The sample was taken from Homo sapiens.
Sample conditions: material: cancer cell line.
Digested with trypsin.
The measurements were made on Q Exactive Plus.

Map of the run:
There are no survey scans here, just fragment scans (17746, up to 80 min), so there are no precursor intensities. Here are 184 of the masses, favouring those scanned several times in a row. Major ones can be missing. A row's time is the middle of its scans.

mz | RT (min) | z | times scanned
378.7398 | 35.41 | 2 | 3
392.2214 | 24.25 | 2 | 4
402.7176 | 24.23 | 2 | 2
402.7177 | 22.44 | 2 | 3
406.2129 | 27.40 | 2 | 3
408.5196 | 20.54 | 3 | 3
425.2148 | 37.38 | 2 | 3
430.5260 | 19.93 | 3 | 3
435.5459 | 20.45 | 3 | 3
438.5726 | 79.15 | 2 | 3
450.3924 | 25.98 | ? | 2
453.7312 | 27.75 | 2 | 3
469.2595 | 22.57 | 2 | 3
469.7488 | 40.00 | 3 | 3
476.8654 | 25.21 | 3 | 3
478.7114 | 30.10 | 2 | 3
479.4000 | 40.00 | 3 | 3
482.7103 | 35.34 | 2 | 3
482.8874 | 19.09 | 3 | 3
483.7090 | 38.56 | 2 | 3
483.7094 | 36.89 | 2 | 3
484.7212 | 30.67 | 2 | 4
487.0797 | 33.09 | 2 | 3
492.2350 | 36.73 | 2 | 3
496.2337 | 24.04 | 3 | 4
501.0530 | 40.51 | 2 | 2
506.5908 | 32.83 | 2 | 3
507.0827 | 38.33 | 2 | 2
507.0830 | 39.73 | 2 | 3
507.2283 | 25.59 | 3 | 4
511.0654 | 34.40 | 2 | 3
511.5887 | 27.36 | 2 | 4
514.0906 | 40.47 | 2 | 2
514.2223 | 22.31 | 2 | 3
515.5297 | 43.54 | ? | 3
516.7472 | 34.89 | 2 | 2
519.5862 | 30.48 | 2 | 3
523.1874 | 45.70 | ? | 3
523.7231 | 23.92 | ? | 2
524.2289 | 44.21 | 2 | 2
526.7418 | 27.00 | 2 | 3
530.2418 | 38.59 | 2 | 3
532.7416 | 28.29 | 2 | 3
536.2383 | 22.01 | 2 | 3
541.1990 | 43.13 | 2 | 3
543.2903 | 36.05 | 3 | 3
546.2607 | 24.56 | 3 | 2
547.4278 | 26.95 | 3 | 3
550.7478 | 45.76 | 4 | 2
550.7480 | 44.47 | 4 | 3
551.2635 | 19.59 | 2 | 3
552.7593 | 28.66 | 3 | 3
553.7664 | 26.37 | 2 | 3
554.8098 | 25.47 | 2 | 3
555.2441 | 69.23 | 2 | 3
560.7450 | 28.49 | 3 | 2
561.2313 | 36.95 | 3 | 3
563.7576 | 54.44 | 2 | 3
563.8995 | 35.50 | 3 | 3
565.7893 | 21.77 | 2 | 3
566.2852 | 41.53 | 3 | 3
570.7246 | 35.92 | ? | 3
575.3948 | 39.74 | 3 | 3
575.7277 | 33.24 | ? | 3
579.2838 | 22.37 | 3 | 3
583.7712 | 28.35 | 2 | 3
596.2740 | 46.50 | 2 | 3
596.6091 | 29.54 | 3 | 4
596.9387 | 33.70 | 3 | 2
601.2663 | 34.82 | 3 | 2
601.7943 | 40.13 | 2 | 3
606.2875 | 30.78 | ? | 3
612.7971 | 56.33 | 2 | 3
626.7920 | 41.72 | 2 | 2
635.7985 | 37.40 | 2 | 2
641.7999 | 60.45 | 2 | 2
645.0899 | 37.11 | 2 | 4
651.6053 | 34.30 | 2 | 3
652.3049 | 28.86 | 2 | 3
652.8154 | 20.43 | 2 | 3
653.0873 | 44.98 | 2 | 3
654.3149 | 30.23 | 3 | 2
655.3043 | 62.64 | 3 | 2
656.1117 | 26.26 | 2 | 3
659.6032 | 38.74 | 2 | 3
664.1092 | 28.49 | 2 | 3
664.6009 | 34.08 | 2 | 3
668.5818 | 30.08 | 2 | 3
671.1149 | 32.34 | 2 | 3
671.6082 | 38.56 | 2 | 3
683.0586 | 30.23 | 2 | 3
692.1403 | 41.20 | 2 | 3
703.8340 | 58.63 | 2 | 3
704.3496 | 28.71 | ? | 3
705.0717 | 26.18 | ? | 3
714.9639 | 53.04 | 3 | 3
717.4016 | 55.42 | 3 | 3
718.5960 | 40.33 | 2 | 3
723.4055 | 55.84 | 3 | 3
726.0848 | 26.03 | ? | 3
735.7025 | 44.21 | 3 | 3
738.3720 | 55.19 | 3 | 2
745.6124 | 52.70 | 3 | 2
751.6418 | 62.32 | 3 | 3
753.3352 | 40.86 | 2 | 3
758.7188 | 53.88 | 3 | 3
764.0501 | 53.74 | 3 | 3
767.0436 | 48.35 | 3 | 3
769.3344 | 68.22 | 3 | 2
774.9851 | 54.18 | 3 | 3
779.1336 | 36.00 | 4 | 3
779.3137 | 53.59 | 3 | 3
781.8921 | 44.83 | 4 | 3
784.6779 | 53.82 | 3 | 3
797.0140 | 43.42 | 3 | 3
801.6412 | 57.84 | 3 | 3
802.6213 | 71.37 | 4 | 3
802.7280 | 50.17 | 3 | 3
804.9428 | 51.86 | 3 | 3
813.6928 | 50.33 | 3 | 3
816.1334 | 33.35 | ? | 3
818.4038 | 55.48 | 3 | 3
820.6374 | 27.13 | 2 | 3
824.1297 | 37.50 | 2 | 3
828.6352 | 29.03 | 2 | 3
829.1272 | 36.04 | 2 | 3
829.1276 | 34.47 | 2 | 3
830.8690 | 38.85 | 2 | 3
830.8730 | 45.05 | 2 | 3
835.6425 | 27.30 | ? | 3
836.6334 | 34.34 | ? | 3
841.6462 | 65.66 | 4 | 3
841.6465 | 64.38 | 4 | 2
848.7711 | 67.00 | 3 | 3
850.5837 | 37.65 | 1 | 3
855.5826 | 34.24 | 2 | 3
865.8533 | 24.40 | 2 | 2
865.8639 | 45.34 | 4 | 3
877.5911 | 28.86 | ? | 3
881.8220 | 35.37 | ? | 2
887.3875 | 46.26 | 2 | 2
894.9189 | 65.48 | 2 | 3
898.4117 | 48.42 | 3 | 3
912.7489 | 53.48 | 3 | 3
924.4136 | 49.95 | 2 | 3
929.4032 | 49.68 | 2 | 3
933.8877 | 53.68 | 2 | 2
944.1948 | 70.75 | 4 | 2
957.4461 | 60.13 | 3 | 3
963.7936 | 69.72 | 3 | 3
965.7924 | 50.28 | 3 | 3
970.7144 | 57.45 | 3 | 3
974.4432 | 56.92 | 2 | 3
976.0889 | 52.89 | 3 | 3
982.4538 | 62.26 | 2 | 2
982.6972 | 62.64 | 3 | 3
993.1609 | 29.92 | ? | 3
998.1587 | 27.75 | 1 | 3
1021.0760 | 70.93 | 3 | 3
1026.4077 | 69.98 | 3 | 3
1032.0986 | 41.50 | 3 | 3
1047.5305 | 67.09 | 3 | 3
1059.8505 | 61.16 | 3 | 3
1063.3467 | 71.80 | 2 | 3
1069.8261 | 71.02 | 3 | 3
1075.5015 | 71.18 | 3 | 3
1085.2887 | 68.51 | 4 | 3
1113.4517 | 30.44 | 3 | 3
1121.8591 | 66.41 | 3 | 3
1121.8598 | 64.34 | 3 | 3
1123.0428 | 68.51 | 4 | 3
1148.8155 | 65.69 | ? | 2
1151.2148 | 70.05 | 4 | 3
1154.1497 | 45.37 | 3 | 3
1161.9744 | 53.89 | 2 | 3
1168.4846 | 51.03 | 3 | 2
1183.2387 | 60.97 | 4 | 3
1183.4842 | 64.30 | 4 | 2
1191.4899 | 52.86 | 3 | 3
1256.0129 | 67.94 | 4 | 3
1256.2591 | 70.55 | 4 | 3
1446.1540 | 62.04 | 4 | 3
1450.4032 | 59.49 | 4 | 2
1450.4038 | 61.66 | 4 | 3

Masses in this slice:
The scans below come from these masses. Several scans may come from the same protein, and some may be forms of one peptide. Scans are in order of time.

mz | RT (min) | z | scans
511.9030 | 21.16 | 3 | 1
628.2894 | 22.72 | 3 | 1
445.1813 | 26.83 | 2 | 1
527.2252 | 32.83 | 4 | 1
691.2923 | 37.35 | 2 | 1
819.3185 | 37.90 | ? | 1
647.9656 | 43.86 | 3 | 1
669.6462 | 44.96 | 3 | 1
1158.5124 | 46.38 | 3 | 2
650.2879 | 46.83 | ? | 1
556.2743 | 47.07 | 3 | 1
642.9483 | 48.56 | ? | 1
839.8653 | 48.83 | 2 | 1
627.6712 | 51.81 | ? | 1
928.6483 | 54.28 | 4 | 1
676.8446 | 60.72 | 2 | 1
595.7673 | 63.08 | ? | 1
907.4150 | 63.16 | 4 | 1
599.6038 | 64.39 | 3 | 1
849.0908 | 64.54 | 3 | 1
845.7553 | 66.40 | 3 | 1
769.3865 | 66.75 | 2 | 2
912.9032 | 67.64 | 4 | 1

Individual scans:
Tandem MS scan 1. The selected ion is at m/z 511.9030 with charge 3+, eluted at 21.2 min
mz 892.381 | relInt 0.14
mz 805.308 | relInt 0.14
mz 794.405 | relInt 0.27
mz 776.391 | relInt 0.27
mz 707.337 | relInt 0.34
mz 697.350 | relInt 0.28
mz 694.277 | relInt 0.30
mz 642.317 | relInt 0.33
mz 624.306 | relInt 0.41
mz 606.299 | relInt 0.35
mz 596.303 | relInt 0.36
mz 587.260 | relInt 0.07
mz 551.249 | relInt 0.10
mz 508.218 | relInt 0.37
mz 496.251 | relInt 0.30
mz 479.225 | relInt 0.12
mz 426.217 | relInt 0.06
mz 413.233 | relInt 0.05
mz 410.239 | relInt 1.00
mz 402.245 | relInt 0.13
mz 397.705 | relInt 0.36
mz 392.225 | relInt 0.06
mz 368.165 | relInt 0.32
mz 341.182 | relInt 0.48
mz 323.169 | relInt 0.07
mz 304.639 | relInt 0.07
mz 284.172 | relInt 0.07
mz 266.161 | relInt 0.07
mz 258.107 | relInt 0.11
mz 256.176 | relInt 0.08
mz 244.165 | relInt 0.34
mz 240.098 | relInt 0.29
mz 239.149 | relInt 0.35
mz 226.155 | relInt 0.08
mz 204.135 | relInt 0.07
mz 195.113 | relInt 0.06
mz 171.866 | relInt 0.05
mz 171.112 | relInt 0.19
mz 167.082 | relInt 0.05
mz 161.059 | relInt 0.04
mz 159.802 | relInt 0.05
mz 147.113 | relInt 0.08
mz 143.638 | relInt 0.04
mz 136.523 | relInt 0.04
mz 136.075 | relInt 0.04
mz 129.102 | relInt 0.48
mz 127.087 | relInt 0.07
Best match: KQQQEPTGEPS[Phospho]PK (prob. 99%)
Fragment matches: 147.113 = y1, 244.165 = y2, 508.218 = y4, 694.277 = y6, 892.381 = y8, 642.317 = b5, 129.102 = y1-H2O, 226.155 = y2-H2O, 410.239 = y4-H3PO4, 596.303 = y6-H3PO4, 697.350 = y7-H3PO4, 794.405 = y8-H3PO4, 397.705 = y8-H3PO4 2+, 239.149 = b2-H2O, 496.251 = b4-NH3, 624.306 = b5-H2O, 240.098 = internal QE-H2O, 258.107 = internal QE

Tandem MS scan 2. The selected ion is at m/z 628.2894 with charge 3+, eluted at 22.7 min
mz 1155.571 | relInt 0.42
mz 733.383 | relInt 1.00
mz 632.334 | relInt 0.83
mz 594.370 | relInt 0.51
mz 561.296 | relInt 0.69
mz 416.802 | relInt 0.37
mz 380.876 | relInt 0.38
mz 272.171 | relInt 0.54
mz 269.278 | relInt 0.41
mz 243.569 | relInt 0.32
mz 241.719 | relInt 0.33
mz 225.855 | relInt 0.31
Best match: T[Phospho]PASKSPSEGQTATTSPR (prob. 25%) or TPASKS[Phospho]PSEGQTATTSPR (prob. 20%) or TPASKSPS[Phospho]EGQTATTSPR (prob. 5%) or TPAS[Phospho]KSPSEGQTATTSPR (prob. 5%)
Fragment matches (top candidate): 272.171 = y2, 561.296 = y5, 632.334 = y6, 733.383 = y7

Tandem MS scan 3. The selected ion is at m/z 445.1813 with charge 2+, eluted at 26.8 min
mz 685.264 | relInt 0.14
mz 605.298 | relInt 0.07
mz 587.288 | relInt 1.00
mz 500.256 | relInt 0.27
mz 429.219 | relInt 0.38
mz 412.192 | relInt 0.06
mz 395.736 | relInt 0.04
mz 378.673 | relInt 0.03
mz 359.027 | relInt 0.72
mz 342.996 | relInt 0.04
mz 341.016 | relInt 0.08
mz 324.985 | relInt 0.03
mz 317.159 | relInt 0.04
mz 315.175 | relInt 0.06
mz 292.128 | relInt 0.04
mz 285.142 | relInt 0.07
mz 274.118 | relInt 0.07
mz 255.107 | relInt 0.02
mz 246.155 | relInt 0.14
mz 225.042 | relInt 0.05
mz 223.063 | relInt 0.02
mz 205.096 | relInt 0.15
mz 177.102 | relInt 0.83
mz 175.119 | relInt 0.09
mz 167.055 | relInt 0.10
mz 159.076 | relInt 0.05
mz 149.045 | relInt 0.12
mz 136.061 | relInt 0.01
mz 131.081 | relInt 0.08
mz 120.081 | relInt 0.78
Best match: GFSANS[Phospho]AR (prob. 99%)
Fragment matches: 175.119 = y1, 246.155 = y2, 685.264 = y6, 205.096 = b2, 292.128 = b3, 315.175 = y3-H3PO4, 429.219 = y4-H3PO4, 500.256 = y5-H3PO4, 587.288 = y6-H3PO4, 274.118 = b3-H2O, 177.102 = a2, 131.081 = internal SA-CO, 159.076 = internal SA, 120.081 = Imm-F

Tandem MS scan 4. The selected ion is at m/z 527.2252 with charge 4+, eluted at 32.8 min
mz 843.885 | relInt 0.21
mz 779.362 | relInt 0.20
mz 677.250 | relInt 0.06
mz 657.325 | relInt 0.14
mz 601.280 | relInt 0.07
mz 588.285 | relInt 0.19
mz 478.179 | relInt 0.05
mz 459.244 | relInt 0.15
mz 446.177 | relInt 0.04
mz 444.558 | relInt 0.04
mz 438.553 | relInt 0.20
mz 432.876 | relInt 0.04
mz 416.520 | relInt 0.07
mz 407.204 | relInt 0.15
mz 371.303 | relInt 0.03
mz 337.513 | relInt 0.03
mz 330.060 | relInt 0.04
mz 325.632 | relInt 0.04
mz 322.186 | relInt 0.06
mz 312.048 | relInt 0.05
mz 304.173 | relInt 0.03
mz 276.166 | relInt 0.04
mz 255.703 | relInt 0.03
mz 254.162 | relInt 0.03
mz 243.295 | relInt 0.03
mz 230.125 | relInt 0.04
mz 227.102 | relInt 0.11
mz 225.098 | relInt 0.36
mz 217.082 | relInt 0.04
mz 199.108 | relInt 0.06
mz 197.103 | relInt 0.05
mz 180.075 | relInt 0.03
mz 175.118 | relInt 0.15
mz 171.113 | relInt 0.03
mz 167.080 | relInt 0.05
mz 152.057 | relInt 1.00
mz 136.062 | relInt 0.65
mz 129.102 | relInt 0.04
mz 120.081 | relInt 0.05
Best match: HSPEEDFRQS[Phospho]PQEHFR (prob. 99%)
Fragment matches: 175.118 = y1, 322.186 = y2, 459.244 = y3, 230.125 = y3 2+, 588.285 = y4, 407.204 = y6 2+, 225.098 = b2, 304.173 = y2-H2O, 657.325 = y10-H3PO4 2+, 779.362 = y12-H3PO4 2+, 843.885 = y13-H3PO4 2+, 677.250 = b6-H2O, 197.103 = a2, 120.081 = Imm-F

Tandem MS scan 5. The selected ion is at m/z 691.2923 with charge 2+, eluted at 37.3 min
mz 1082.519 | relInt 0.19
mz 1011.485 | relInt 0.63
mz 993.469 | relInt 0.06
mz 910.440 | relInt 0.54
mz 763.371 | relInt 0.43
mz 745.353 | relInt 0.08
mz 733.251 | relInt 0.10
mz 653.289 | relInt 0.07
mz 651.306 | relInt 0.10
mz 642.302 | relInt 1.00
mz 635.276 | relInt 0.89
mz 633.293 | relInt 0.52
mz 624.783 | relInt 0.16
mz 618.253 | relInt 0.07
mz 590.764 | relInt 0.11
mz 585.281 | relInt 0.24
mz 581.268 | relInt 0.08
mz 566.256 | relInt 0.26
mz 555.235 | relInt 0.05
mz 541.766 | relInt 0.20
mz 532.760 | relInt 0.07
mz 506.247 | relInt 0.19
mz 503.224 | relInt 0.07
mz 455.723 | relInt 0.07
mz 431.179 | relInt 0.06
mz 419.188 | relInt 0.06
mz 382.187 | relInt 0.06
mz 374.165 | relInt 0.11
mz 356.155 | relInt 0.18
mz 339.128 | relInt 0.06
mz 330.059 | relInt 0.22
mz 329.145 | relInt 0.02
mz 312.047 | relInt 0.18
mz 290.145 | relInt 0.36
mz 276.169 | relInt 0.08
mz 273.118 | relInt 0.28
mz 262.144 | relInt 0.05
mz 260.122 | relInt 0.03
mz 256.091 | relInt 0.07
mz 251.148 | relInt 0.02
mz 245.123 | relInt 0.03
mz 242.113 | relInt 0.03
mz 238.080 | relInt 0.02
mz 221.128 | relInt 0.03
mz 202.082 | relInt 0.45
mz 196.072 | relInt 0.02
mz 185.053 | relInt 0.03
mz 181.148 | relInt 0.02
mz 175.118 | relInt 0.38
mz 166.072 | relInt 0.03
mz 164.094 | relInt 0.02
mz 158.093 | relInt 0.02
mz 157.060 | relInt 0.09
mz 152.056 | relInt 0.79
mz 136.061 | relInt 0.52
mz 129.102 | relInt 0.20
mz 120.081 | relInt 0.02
Best match: NSATFKS[Phospho]FEDR (prob. 99%)
Fragment matches: 175.118 = y1, 290.145 = y2, 419.188 = y3, 566.256 = y4, 733.251 = y5, 431.179 = y6 2+, 555.235 = y8 2+, 202.082 = b2, 273.118 = b3, 374.165 = b4, 158.093 = y1-NH3, 635.276 = y5-H3PO4, 763.371 = y6-H3PO4, 382.187 = y6-H3PO4 2+, 910.440 = y7-H3PO4, 455.723 = y7-H3PO4 2+, 1011.485 = y8-H3PO4, 506.247 = y8-H3PO4 2+, 1082.519 = y9-H3PO4, 541.766 = y9-H3PO4 2+, 585.281 = y10-H3PO4 2+, 185.053 = b2-NH3, 256.091 = b3-NH3, 356.155 = b4-H2O, 503.224 = b5-H2O, 245.123 = a3, 642.302 = parent-H3PO4 2+, 242.113 = internal SAT-H2O, 260.122 = internal SAT, 276.169 = internal FK, 120.081 = Imm-F

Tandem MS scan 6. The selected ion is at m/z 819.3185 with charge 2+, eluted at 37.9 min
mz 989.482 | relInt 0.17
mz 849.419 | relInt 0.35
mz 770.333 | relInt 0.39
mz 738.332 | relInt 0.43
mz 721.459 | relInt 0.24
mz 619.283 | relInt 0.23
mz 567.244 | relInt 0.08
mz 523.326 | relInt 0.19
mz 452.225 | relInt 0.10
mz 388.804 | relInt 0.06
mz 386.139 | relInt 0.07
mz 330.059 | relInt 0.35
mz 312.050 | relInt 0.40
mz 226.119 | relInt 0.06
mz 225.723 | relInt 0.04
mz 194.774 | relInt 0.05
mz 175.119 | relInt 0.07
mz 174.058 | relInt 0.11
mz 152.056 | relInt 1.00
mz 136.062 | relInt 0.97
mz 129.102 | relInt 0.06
Best match: [Acetyl]-METM[Oxidation]AS[Phospho]PGKDNYR (prob. 95%)
Fragment matches: 175.119 = y1, 452.225 = y3, 849.419 = y7, 174.058 = b1, 989.482 = y9-H3PO4, 619.283 = y11-H3PO4 2+, 386.139 = b3-H2O, 770.333 = parent-H3PO4 2+

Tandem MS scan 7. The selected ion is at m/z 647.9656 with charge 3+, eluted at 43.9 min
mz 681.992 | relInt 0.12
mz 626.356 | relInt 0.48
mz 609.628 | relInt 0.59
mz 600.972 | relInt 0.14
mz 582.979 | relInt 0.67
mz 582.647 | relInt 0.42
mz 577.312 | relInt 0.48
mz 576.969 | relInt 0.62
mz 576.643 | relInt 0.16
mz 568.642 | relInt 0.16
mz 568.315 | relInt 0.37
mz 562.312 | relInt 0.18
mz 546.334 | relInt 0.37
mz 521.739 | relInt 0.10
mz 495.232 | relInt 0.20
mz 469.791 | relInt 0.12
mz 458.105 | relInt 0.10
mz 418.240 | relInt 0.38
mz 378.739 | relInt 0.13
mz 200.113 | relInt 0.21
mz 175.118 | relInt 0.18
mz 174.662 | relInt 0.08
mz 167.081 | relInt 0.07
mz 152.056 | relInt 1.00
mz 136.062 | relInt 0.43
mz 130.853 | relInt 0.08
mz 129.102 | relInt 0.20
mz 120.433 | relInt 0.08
Best match: unknown

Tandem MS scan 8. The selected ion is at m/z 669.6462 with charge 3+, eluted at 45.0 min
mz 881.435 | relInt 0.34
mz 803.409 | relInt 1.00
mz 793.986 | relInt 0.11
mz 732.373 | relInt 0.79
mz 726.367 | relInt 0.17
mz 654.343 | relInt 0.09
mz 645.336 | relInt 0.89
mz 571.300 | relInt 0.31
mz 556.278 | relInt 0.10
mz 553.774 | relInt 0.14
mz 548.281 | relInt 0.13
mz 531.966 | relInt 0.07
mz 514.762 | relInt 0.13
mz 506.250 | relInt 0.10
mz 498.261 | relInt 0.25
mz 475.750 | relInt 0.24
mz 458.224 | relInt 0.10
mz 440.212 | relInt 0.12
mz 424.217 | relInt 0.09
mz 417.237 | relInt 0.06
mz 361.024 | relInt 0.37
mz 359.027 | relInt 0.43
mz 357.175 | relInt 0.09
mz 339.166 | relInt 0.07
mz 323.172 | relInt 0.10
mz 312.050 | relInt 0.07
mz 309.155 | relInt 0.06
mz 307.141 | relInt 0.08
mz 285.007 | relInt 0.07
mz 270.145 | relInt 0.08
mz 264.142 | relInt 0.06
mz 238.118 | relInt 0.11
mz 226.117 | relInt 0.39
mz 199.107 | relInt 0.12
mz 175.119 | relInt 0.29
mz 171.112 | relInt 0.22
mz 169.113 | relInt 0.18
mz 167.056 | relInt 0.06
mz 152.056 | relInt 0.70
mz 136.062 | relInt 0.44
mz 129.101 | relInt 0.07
Best match: TPASTPVSGT[Phospho]PQASPMIER (prob. 85%) or TPASTPVS[Phospho]GTPQASPMIER (prob. 15%)
Fragment matches (top candidate): 175.119 = y1, 548.281 = y4, 645.336 = y5, 323.172 = y5 2+, 732.373 = y6, 803.409 = y7, 514.762 = y9 2+, 199.107 = b2, 270.145 = b3, 357.175 = b4, 458.224 = b5, 654.343 = b7, 506.250 = y9-NH3 2+, 556.278 = y10-H3PO4 2+, 726.367 = y14-H3PO4 2+, 339.166 = b4-H2O, 440.212 = b5-H2O, 881.435 = b10-H3PO4, 171.112 = a2, 226.117 = internal PQ

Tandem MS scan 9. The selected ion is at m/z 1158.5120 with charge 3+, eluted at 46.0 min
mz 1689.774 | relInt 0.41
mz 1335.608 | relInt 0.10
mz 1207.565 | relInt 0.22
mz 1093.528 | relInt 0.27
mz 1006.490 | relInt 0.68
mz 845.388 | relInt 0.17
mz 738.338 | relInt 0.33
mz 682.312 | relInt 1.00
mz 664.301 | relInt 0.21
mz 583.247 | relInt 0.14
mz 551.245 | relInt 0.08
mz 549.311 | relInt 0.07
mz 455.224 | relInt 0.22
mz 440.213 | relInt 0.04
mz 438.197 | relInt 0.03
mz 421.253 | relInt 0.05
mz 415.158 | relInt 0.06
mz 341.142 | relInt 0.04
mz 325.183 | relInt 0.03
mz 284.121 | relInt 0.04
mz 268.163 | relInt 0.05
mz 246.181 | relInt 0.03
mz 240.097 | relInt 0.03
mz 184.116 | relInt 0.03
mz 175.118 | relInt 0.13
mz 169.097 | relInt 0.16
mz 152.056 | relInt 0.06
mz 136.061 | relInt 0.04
Best match: GGQGDPAVPTQQPADPST[Phospho]PEQQNSPSGSEQFVR (prob. 35%) or GGQGDPAVPTQQPADPS[Phospho]TPEQQNSPSGSEQFVR (prob. 35%) or GGQGDPAVPT[Phospho]QQPADPSTPEQQNSPSGSEQFVR (prob. 20%)
Fragment matches (top candidate): 175.118 = y1, 421.253 = y3, 549.311 = y4, 455.224 = y8 2+, 1006.490 = y9, 1093.528 = y10, 1207.565 = y11, 1335.608 = y12, 1689.774 = y15, 845.388 = y15 2+, 415.158 = b5, 583.247 = b7, 682.312 = b8, 664.301 = b8-H2O, 169.097 = internal PA, 268.163 = internal PAV, 284.121 = internal DPA, 341.142 = internal GDPA

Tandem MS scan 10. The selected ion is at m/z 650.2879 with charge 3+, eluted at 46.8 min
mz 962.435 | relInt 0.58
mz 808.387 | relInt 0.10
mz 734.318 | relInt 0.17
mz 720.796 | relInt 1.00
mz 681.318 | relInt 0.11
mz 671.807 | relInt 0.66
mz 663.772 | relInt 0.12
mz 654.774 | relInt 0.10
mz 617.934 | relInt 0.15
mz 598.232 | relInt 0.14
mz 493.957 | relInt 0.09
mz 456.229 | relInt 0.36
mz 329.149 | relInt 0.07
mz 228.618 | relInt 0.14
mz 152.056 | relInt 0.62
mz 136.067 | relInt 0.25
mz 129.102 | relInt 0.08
Best match: GKIMPNS[Phospho]FIM[Oxidation]MFKT[Phospho]K (prob. 25%) or GKIM[Oxidation]PNS[Phospho]FIMMFKT[Phospho]K (prob. 20%) or GKIMPNS[Phospho]FIMM[Oxidation]FKT[Phospho]K (prob. 10%)
Fragment matches (top candidate): 456.229 = y3, 228.618 = y3 2+, 734.318 = y5, 654.774 = y9 2+, 129.102 = y1-H2O

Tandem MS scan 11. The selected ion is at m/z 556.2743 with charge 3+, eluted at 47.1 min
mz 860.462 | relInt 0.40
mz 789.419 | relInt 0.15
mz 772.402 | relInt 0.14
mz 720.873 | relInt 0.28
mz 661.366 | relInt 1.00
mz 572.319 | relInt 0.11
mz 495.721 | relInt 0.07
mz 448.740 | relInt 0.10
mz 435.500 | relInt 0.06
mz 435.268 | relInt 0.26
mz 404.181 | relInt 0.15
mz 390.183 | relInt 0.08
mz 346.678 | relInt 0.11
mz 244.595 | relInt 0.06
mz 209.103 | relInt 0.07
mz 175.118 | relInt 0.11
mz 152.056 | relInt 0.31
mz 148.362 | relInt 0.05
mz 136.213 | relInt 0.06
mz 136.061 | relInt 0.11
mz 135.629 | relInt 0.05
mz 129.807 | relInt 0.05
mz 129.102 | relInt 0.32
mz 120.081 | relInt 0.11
Best match: KGS[Phospho]FGLHAQPEFLR (prob. 99%)
Fragment matches: 175.118 = y1, 435.268 = y3, 661.366 = y5, 789.419 = y6, 860.462 = y7, 404.181 = b7 2+, 772.402 = y6-NH3, 720.873 = y13-H3PO4 2+, 572.319 = b6-H3PO4, 209.103 = internal HA, 120.081 = Imm-F

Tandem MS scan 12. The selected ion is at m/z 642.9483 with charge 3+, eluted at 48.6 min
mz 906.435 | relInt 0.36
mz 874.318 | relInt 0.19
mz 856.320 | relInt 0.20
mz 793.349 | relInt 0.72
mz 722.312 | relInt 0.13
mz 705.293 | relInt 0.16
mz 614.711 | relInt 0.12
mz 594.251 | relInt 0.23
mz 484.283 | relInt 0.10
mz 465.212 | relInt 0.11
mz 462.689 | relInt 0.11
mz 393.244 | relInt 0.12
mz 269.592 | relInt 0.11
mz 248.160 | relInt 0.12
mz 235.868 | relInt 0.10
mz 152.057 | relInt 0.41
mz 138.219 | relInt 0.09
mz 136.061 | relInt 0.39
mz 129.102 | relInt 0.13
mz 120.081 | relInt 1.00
Best match: KTS[Phospho]DFNTFLAQEGC[Carbamidomethyl]TK (prob. 50%) or KT[Phospho]SDFNTFLAQEGC[Carbamidomethyl]TK (prob. 40%)
Fragment matches (top candidate): 248.160 = y2, 465.212 = y4, 594.251 = y5, 722.312 = y6, 793.349 = y7, 906.435 = y8, 129.102 = y1-H2O, 856.320 = b7-H2O, 120.081 = Imm-F

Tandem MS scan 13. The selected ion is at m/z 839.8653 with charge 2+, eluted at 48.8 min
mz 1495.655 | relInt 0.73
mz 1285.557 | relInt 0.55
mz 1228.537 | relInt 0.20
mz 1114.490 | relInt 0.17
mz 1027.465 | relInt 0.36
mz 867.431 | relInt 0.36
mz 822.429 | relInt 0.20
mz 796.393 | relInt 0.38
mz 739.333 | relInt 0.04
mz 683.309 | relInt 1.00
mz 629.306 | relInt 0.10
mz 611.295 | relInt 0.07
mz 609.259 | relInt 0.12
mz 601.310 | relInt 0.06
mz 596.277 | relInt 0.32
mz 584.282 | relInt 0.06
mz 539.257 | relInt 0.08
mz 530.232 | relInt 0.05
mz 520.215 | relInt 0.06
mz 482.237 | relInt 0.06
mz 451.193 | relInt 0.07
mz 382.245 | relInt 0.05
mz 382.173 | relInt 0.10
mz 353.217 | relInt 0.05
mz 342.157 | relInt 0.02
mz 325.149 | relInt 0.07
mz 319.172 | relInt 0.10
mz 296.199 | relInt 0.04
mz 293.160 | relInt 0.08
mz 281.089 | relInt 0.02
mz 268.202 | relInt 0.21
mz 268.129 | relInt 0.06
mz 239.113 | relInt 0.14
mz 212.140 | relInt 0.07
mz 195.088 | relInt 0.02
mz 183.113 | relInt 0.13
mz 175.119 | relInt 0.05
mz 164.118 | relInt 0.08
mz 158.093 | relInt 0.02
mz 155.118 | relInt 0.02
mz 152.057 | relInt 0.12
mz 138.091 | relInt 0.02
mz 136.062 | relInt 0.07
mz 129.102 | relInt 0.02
Best match: IS[Phospho]IGGGSC[Carbamidomethyl]AISGGYGSR (prob. 99%)
Fragment matches: 175.119 = y1, 319.172 = y3, 482.237 = y4, 539.257 = y5, 596.277 = y6, 683.309 = y7, 796.393 = y8, 867.431 = y9, 1027.465 = y10, 1114.490 = y11, 1228.537 = y13, 1285.557 = y14, 281.089 = b2, 451.193 = b4, 158.093 = y1-NH3, 183.113 = b2-H3PO4, 296.199 = b3-H3PO4, 353.217 = b4-H3PO4

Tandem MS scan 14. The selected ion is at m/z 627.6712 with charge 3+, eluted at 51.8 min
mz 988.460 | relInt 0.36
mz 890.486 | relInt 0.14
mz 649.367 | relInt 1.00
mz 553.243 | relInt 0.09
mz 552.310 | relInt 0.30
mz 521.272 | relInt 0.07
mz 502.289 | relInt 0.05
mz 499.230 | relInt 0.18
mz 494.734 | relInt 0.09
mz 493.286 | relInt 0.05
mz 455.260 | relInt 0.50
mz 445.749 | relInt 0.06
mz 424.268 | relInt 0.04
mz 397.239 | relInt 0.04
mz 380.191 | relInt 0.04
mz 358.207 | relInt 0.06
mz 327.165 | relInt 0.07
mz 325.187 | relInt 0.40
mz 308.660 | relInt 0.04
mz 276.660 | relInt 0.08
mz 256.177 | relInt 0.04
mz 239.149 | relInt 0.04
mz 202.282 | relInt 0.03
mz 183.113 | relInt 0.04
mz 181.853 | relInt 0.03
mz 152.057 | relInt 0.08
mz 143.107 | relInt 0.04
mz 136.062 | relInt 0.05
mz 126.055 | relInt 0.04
Best match: VRPAS[Phospho]TGGLSLLPPPPGGK (prob. 60%) or VRPASTGGLS[Phospho]LLPPPPGGK (prob. 15%) or VRPAST[Phospho]GGLSLLPPPPGGK (prob. 15%)
Fragment matches (top candidate): 358.207 = y4, 455.260 = y5, 552.310 = y6, 276.660 = y6 2+, 649.367 = y7, 325.187 = y7 2+, 256.177 = b2, 424.268 = b4, 239.149 = b2-NH3, 493.286 = b5-H3PO4, 988.460 = b10-H2O, 494.734 = b10-H2O 2+

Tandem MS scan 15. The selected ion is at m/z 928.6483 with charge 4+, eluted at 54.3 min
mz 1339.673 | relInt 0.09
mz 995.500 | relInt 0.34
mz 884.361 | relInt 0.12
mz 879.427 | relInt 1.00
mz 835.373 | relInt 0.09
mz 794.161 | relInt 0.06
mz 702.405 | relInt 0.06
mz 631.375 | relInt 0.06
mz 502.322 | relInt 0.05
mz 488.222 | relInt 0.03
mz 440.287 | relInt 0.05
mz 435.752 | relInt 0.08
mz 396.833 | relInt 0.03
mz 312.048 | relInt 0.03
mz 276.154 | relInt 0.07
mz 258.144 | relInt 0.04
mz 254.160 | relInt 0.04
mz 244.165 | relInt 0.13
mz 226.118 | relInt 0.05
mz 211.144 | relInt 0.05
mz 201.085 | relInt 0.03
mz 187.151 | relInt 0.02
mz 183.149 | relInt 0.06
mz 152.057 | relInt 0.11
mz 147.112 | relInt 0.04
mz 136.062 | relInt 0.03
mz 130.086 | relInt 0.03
Best match: RPQFS[Phospho]PTGDC[Carbamidomethyl]QAEAAAAANGTGGEEDDGPAAELLEK at M+1 (prob. 30%) or RPQFSPTGDC[Carbamidomethyl]QAEAAAAAN[Deamidated]GT[Phospho]GGEEDDGPAAELLEK (prob. 25%)
Fragment matches (top candidate): 147.112 = y1, 276.154 = y2, 502.322 = y4, 631.375 = y5, 702.405 = y6, 435.752 = y8 2+, 254.160 = b2, 884.361 = b16 2+, 130.086 = y1-NH3, 258.144 = y2-H2O, 835.373 = b16-H3PO4 2+, 226.118 = internal GPA

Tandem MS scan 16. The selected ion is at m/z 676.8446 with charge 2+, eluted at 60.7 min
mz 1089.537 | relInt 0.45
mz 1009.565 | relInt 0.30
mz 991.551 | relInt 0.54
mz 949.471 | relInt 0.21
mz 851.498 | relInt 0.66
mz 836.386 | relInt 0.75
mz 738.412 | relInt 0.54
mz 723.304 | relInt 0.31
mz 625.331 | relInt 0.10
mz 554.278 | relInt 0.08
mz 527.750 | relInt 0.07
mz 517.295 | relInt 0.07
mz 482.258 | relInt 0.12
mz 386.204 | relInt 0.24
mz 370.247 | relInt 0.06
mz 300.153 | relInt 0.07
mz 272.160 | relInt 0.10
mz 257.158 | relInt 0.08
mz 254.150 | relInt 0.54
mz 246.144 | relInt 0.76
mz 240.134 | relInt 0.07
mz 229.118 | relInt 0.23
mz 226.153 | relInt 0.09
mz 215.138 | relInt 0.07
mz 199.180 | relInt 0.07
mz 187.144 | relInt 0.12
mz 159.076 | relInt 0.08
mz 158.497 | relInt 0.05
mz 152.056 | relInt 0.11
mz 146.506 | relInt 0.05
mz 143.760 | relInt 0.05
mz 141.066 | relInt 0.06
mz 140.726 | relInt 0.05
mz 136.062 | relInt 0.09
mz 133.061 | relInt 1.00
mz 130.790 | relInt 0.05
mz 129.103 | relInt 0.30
Best match: KQS[Phospho]LGELIGTLN (prob. 99%)
Fragment matches: 133.061 = y1, 246.144 = y2, 517.295 = y5, 257.158 = b2, 723.304 = b6, 836.386 = b7, 949.471 = b8, 554.278 = b10 2+, 229.118 = y2-NH3, 386.204 = y4-H2O, 240.134 = b2-NH3, 625.331 = b6-H3PO4, 738.412 = b7-H3PO4, 851.498 = b8-H3PO4, 1009.565 = b10-H3PO4, 1089.537 = b10-H2O, 141.066 = internal GT-H2O, 159.076 = internal GT, 187.144 = internal TL-CO, 215.138 = internal TL, 254.150 = internal IGT-H2O, 272.160 = internal IGT, 300.153 = internal LGE

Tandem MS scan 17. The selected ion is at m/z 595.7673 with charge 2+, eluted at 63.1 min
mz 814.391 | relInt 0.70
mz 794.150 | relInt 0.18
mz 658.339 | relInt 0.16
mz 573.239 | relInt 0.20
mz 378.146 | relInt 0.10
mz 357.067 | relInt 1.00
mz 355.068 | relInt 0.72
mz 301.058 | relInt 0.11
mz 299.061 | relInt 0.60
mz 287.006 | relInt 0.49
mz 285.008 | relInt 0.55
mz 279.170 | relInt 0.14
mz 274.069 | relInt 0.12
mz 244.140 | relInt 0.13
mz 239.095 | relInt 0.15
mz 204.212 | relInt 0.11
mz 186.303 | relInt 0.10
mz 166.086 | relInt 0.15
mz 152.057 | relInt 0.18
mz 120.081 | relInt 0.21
Best match: SRES[Phospho]MIQLF (prob. 80%) or S[Phospho]RESMIQLF (prob. 15%)
Fragment matches (top candidate): 166.086 = y1, 279.170 = y2, 244.140 = b2, 573.239 = b5-H3PO4, 814.391 = b7-H3PO4, 120.081 = Imm-F

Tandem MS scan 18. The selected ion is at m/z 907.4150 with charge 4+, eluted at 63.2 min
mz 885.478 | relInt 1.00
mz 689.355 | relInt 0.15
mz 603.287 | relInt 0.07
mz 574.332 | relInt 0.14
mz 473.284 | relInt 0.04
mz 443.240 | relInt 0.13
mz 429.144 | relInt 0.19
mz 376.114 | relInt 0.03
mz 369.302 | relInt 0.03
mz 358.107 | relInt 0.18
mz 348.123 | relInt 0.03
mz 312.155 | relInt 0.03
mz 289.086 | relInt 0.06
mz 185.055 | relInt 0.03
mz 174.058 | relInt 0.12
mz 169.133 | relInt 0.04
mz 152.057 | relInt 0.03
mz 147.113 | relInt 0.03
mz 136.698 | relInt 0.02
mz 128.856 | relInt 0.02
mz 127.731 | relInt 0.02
Best match: [Acetyl]-MDSAGQDINLNS[Phospho]PNKGLLSDSM[Oxidation]TDVPVDTGVAAR (prob. 30%) or [Acetyl]-MDS[Phospho]AGQDINLNSPNKGLLSDSM[Oxidation]TDVPVDTGVAAR (prob. 10%) or [Acetyl]-MDSAGQDINLNSPNKGLLS[Phospho]DSM[Oxidation]TDVPVDTGVAAR (prob. 5%) or [Acetyl]-MDSAGQDINLNSPNKGLLSDS[Phospho]M[Oxidation]TDVPVDTGVAAR (prob. 5%)
Fragment matches (top candidate): 473.284 = y5, 574.332 = y6, 689.355 = y7, 885.478 = y9, 443.240 = y9 2+, 174.058 = b1, 289.086 = b2, 376.114 = b3, 358.107 = b3-H2O, 429.144 = b4-H2O, 348.123 = a3, 312.155 = internal DVP

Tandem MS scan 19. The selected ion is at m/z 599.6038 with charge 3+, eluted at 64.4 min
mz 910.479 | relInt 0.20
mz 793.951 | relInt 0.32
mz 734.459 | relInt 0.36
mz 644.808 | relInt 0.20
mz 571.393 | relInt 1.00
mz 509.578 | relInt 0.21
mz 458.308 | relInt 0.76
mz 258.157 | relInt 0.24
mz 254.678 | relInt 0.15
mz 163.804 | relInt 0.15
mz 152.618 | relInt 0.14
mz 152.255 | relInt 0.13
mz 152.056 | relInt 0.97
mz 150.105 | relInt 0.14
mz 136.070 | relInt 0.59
Best match: RTS[Phospho]S[Phospho]EDNLYLAVLR (prob. 70%) or RT[Phospho]S[Phospho]SEDNLYLAVLR (prob. 10%) or RT[Phospho]SS[Phospho]EDNLYLAVLR (prob. 10%)
Fragment matches (top candidate): 458.308 = y4, 571.393 = y5, 734.459 = y6, 258.157 = b2

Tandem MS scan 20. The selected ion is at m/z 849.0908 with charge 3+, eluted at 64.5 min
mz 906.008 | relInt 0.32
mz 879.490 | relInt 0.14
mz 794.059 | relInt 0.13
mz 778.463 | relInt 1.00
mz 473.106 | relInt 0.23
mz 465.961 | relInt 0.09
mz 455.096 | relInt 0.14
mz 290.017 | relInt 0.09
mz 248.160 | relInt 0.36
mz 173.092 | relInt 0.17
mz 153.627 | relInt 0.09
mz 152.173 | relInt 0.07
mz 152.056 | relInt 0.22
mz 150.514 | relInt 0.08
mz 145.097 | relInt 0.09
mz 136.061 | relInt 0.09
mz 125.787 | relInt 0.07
Best match: TATES[Phospho]FASDPILYRPVAVALDTK (prob. 25%) or TATESFAS[Phospho]DPILYRPVAVALDTK (prob. 20%) or TAT[Phospho]ESFASDPILYRPVAVALDTK (prob. 15%)
Fragment matches (top candidate): 248.160 = y2, 778.463 = y14 2+, 879.490 = y16 2+, 173.092 = b2, 906.008 = y17-H2O 2+, 145.097 = a2

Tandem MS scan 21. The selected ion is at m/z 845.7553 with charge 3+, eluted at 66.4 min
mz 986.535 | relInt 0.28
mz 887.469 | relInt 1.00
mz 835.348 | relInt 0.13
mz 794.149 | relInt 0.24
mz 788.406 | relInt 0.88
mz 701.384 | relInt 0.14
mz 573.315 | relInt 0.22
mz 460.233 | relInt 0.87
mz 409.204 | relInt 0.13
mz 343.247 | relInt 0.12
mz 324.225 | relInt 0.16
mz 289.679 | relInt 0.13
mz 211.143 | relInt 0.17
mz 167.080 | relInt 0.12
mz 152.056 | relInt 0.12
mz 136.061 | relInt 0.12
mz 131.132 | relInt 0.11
Best match: VSEPLLSATSAS[Phospho]PTQVVSQLPMGR (prob. 45%) or VS[Phospho]EPLLSATSASPTQVVSQLPMGR (prob. 15%) or VSEPLLS[Phospho]ATSASPTQVVSQLPMGR (prob. 10%) or VSEPLLSATS[Phospho]ASPTQVVSQLPMGR (prob. 10%)
Fragment matches (top candidate): 460.233 = y4, 573.315 = y5, 701.384 = y6, 788.406 = y7, 887.469 = y8, 986.535 = y9, 211.143 = internal PL, 324.225 = internal PLL

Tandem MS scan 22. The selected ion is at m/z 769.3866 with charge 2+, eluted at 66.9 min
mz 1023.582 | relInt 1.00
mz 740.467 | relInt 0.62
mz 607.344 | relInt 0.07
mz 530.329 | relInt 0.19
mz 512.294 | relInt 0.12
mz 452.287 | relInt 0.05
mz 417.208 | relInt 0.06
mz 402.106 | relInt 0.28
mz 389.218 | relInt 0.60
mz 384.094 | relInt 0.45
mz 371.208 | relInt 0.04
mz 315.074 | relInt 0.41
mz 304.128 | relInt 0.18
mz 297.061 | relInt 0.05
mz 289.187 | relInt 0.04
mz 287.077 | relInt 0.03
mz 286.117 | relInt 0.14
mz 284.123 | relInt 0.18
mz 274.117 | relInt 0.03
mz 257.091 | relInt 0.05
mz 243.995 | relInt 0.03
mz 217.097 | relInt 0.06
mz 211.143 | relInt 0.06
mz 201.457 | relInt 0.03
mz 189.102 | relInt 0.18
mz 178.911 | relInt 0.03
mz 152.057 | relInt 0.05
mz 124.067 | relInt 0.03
Best match: S[Phospho]FSLPADPILQAAK (prob. 90%)
Fragment matches: 289.187 = y3, 530.329 = y5, 740.467 = y7, 1023.582 = y10, 512.294 = y10 2+, 315.074 = b2, 402.106 = b3, 217.097 = b2-H3PO4, 297.061 = b2-H2O, 304.128 = b3-H3PO4, 384.094 = b3-H2O, 417.208 = b4-H3PO4, 287.077 = a2, 211.143 = internal LP, 284.123 = internal PAD, 452.287 = internal PILQ, 607.344 = internal PADPIL

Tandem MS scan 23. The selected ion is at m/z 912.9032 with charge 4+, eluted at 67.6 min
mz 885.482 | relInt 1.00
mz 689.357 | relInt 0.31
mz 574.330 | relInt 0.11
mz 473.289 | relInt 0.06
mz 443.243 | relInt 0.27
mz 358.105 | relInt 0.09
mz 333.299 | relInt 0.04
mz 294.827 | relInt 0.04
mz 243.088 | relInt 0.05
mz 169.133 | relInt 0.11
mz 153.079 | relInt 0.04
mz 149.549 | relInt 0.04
Best match: MDSAGQDINLNS[Phospho]PNKGLLSDS[Phospho]MTDVPVDTGVAAR (prob. 10%) or MDS[Phospho]AGQDINLNS[Phospho]PNKGLLSDSMTDVPVDTGVAAR (prob. 10%) or MDSAGQDINLNS[Phospho]PNKGLLS[Phospho]DSMTDVPVDTGVAAR (prob. 10%) or MDSAGQDINLNS[Phospho]PNKGLLSDSMT[Phospho]DVPVDTGVAAR (prob. 10%)
Fragment matches (top candidate): 473.289 = y5, 574.330 = y6, 689.357 = y7, 885.482 = y9, 443.243 = y9 2+

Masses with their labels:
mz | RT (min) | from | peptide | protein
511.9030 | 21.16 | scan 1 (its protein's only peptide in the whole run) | KQQQEPTGEPS[Phospho]PK | HMGA2 (rests on one peptide)
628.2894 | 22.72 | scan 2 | T[Phospho]PASKSPSEGQTATTSPR (only a guess) | APC, if the peptide is right
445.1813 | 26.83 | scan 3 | GFSANS[Phospho]AR | KRT6A (or a close relative), a contaminant
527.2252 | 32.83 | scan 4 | HSPEEDFRQS[Phospho]PQEHFR | RBM12B
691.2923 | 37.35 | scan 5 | NSATFKS[Phospho]FEDR | TPD52L2
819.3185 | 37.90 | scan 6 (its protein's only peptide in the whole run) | [Acetyl]-METM[Oxidation]AS[Phospho]PGKDNYR | KPNA6 (rests on one peptide)
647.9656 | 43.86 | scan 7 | unknown | -
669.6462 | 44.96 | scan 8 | TPASTPVSGT[Phospho]PQASPMIER (site uncertain) | BAIAP2L1
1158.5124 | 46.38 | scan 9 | GGQGDPAVPTQQPADPST[Phospho]PEQQNSPSGSEQFVR (site uncertain) | ZNF185
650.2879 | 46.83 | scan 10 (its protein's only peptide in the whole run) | GKIMPNS[Phospho]FIM[Oxidation]MFKT[Phospho]K (only a guess) | PCOLCE2, if the peptide is right (rests on one peptide)
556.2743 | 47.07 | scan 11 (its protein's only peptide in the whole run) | KGS[Phospho]FGLHAQPEFLR | PITPNM3 (rests on one peptide)
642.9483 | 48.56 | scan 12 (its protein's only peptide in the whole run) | KTS[Phospho]DFNTFLAQEGC[Carbamidomethyl]TK (site uncertain) | CHORDC1 (rests on one peptide)
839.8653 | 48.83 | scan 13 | IS[Phospho]IGGGSC[Carbamidomethyl]AISGGYGSR | KRT6A (or a close relative), a contaminant
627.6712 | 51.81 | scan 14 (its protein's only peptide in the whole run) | VRPAS[Phospho]TGGLSLLPPPPGGK (site uncertain) | NECAP2 (rests on one peptide)
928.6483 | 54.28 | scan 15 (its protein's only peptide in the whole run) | RPQFS[Phospho]PTGDC[Carbamidomethyl]QAEAAAAANGTGGEEDDGPAAELLEK at M+1 (only a guess) | HEATR3, if the peptide is right (rests on one peptide)
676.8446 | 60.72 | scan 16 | KQS[Phospho]LGELIGTLN | TPI1
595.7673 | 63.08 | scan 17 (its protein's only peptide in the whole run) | SRES[Phospho]MIQLF (site uncertain) | ADSS2 (or a close relative) (rests on one peptide)
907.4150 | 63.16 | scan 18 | [Acetyl]-MDSAGQDINLNS[Phospho]PNKGLLSDSM[Oxidation]TDVPVDTGVAAR (only a guess) | TPD52L2, if the peptide is right
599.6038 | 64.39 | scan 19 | RTS[Phospho]S[Phospho]EDNLYLAVLR (site uncertain) | PLEC
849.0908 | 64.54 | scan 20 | TATES[Phospho]FASDPILYRPVAVALDTK (only a guess) | PKM, if the peptide is right
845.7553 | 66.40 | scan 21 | VSEPLLSATSAS[Phospho]PTQVVSQLPMGR (only a guess) | MRTFA, if the peptide is right
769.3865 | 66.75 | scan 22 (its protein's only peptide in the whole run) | S[Phospho]FSLPADPILQAAK | PPP1R3G (rests on one peptide)
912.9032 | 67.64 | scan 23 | MDSAGQDINLNS[Phospho]PNKGLLSDS[Phospho]MTDVPVDTGVAAR (only a guess) | TPD52L2, if the peptide is right

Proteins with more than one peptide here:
- Scans 3 and 13: 2 peptides of Keratin, type II cytoskeletal 6A (KRT6A, P02538), a common contaminant. These scans cover residues 17-24 and 70-86 of its 564 residues. Each could also come from a close relative.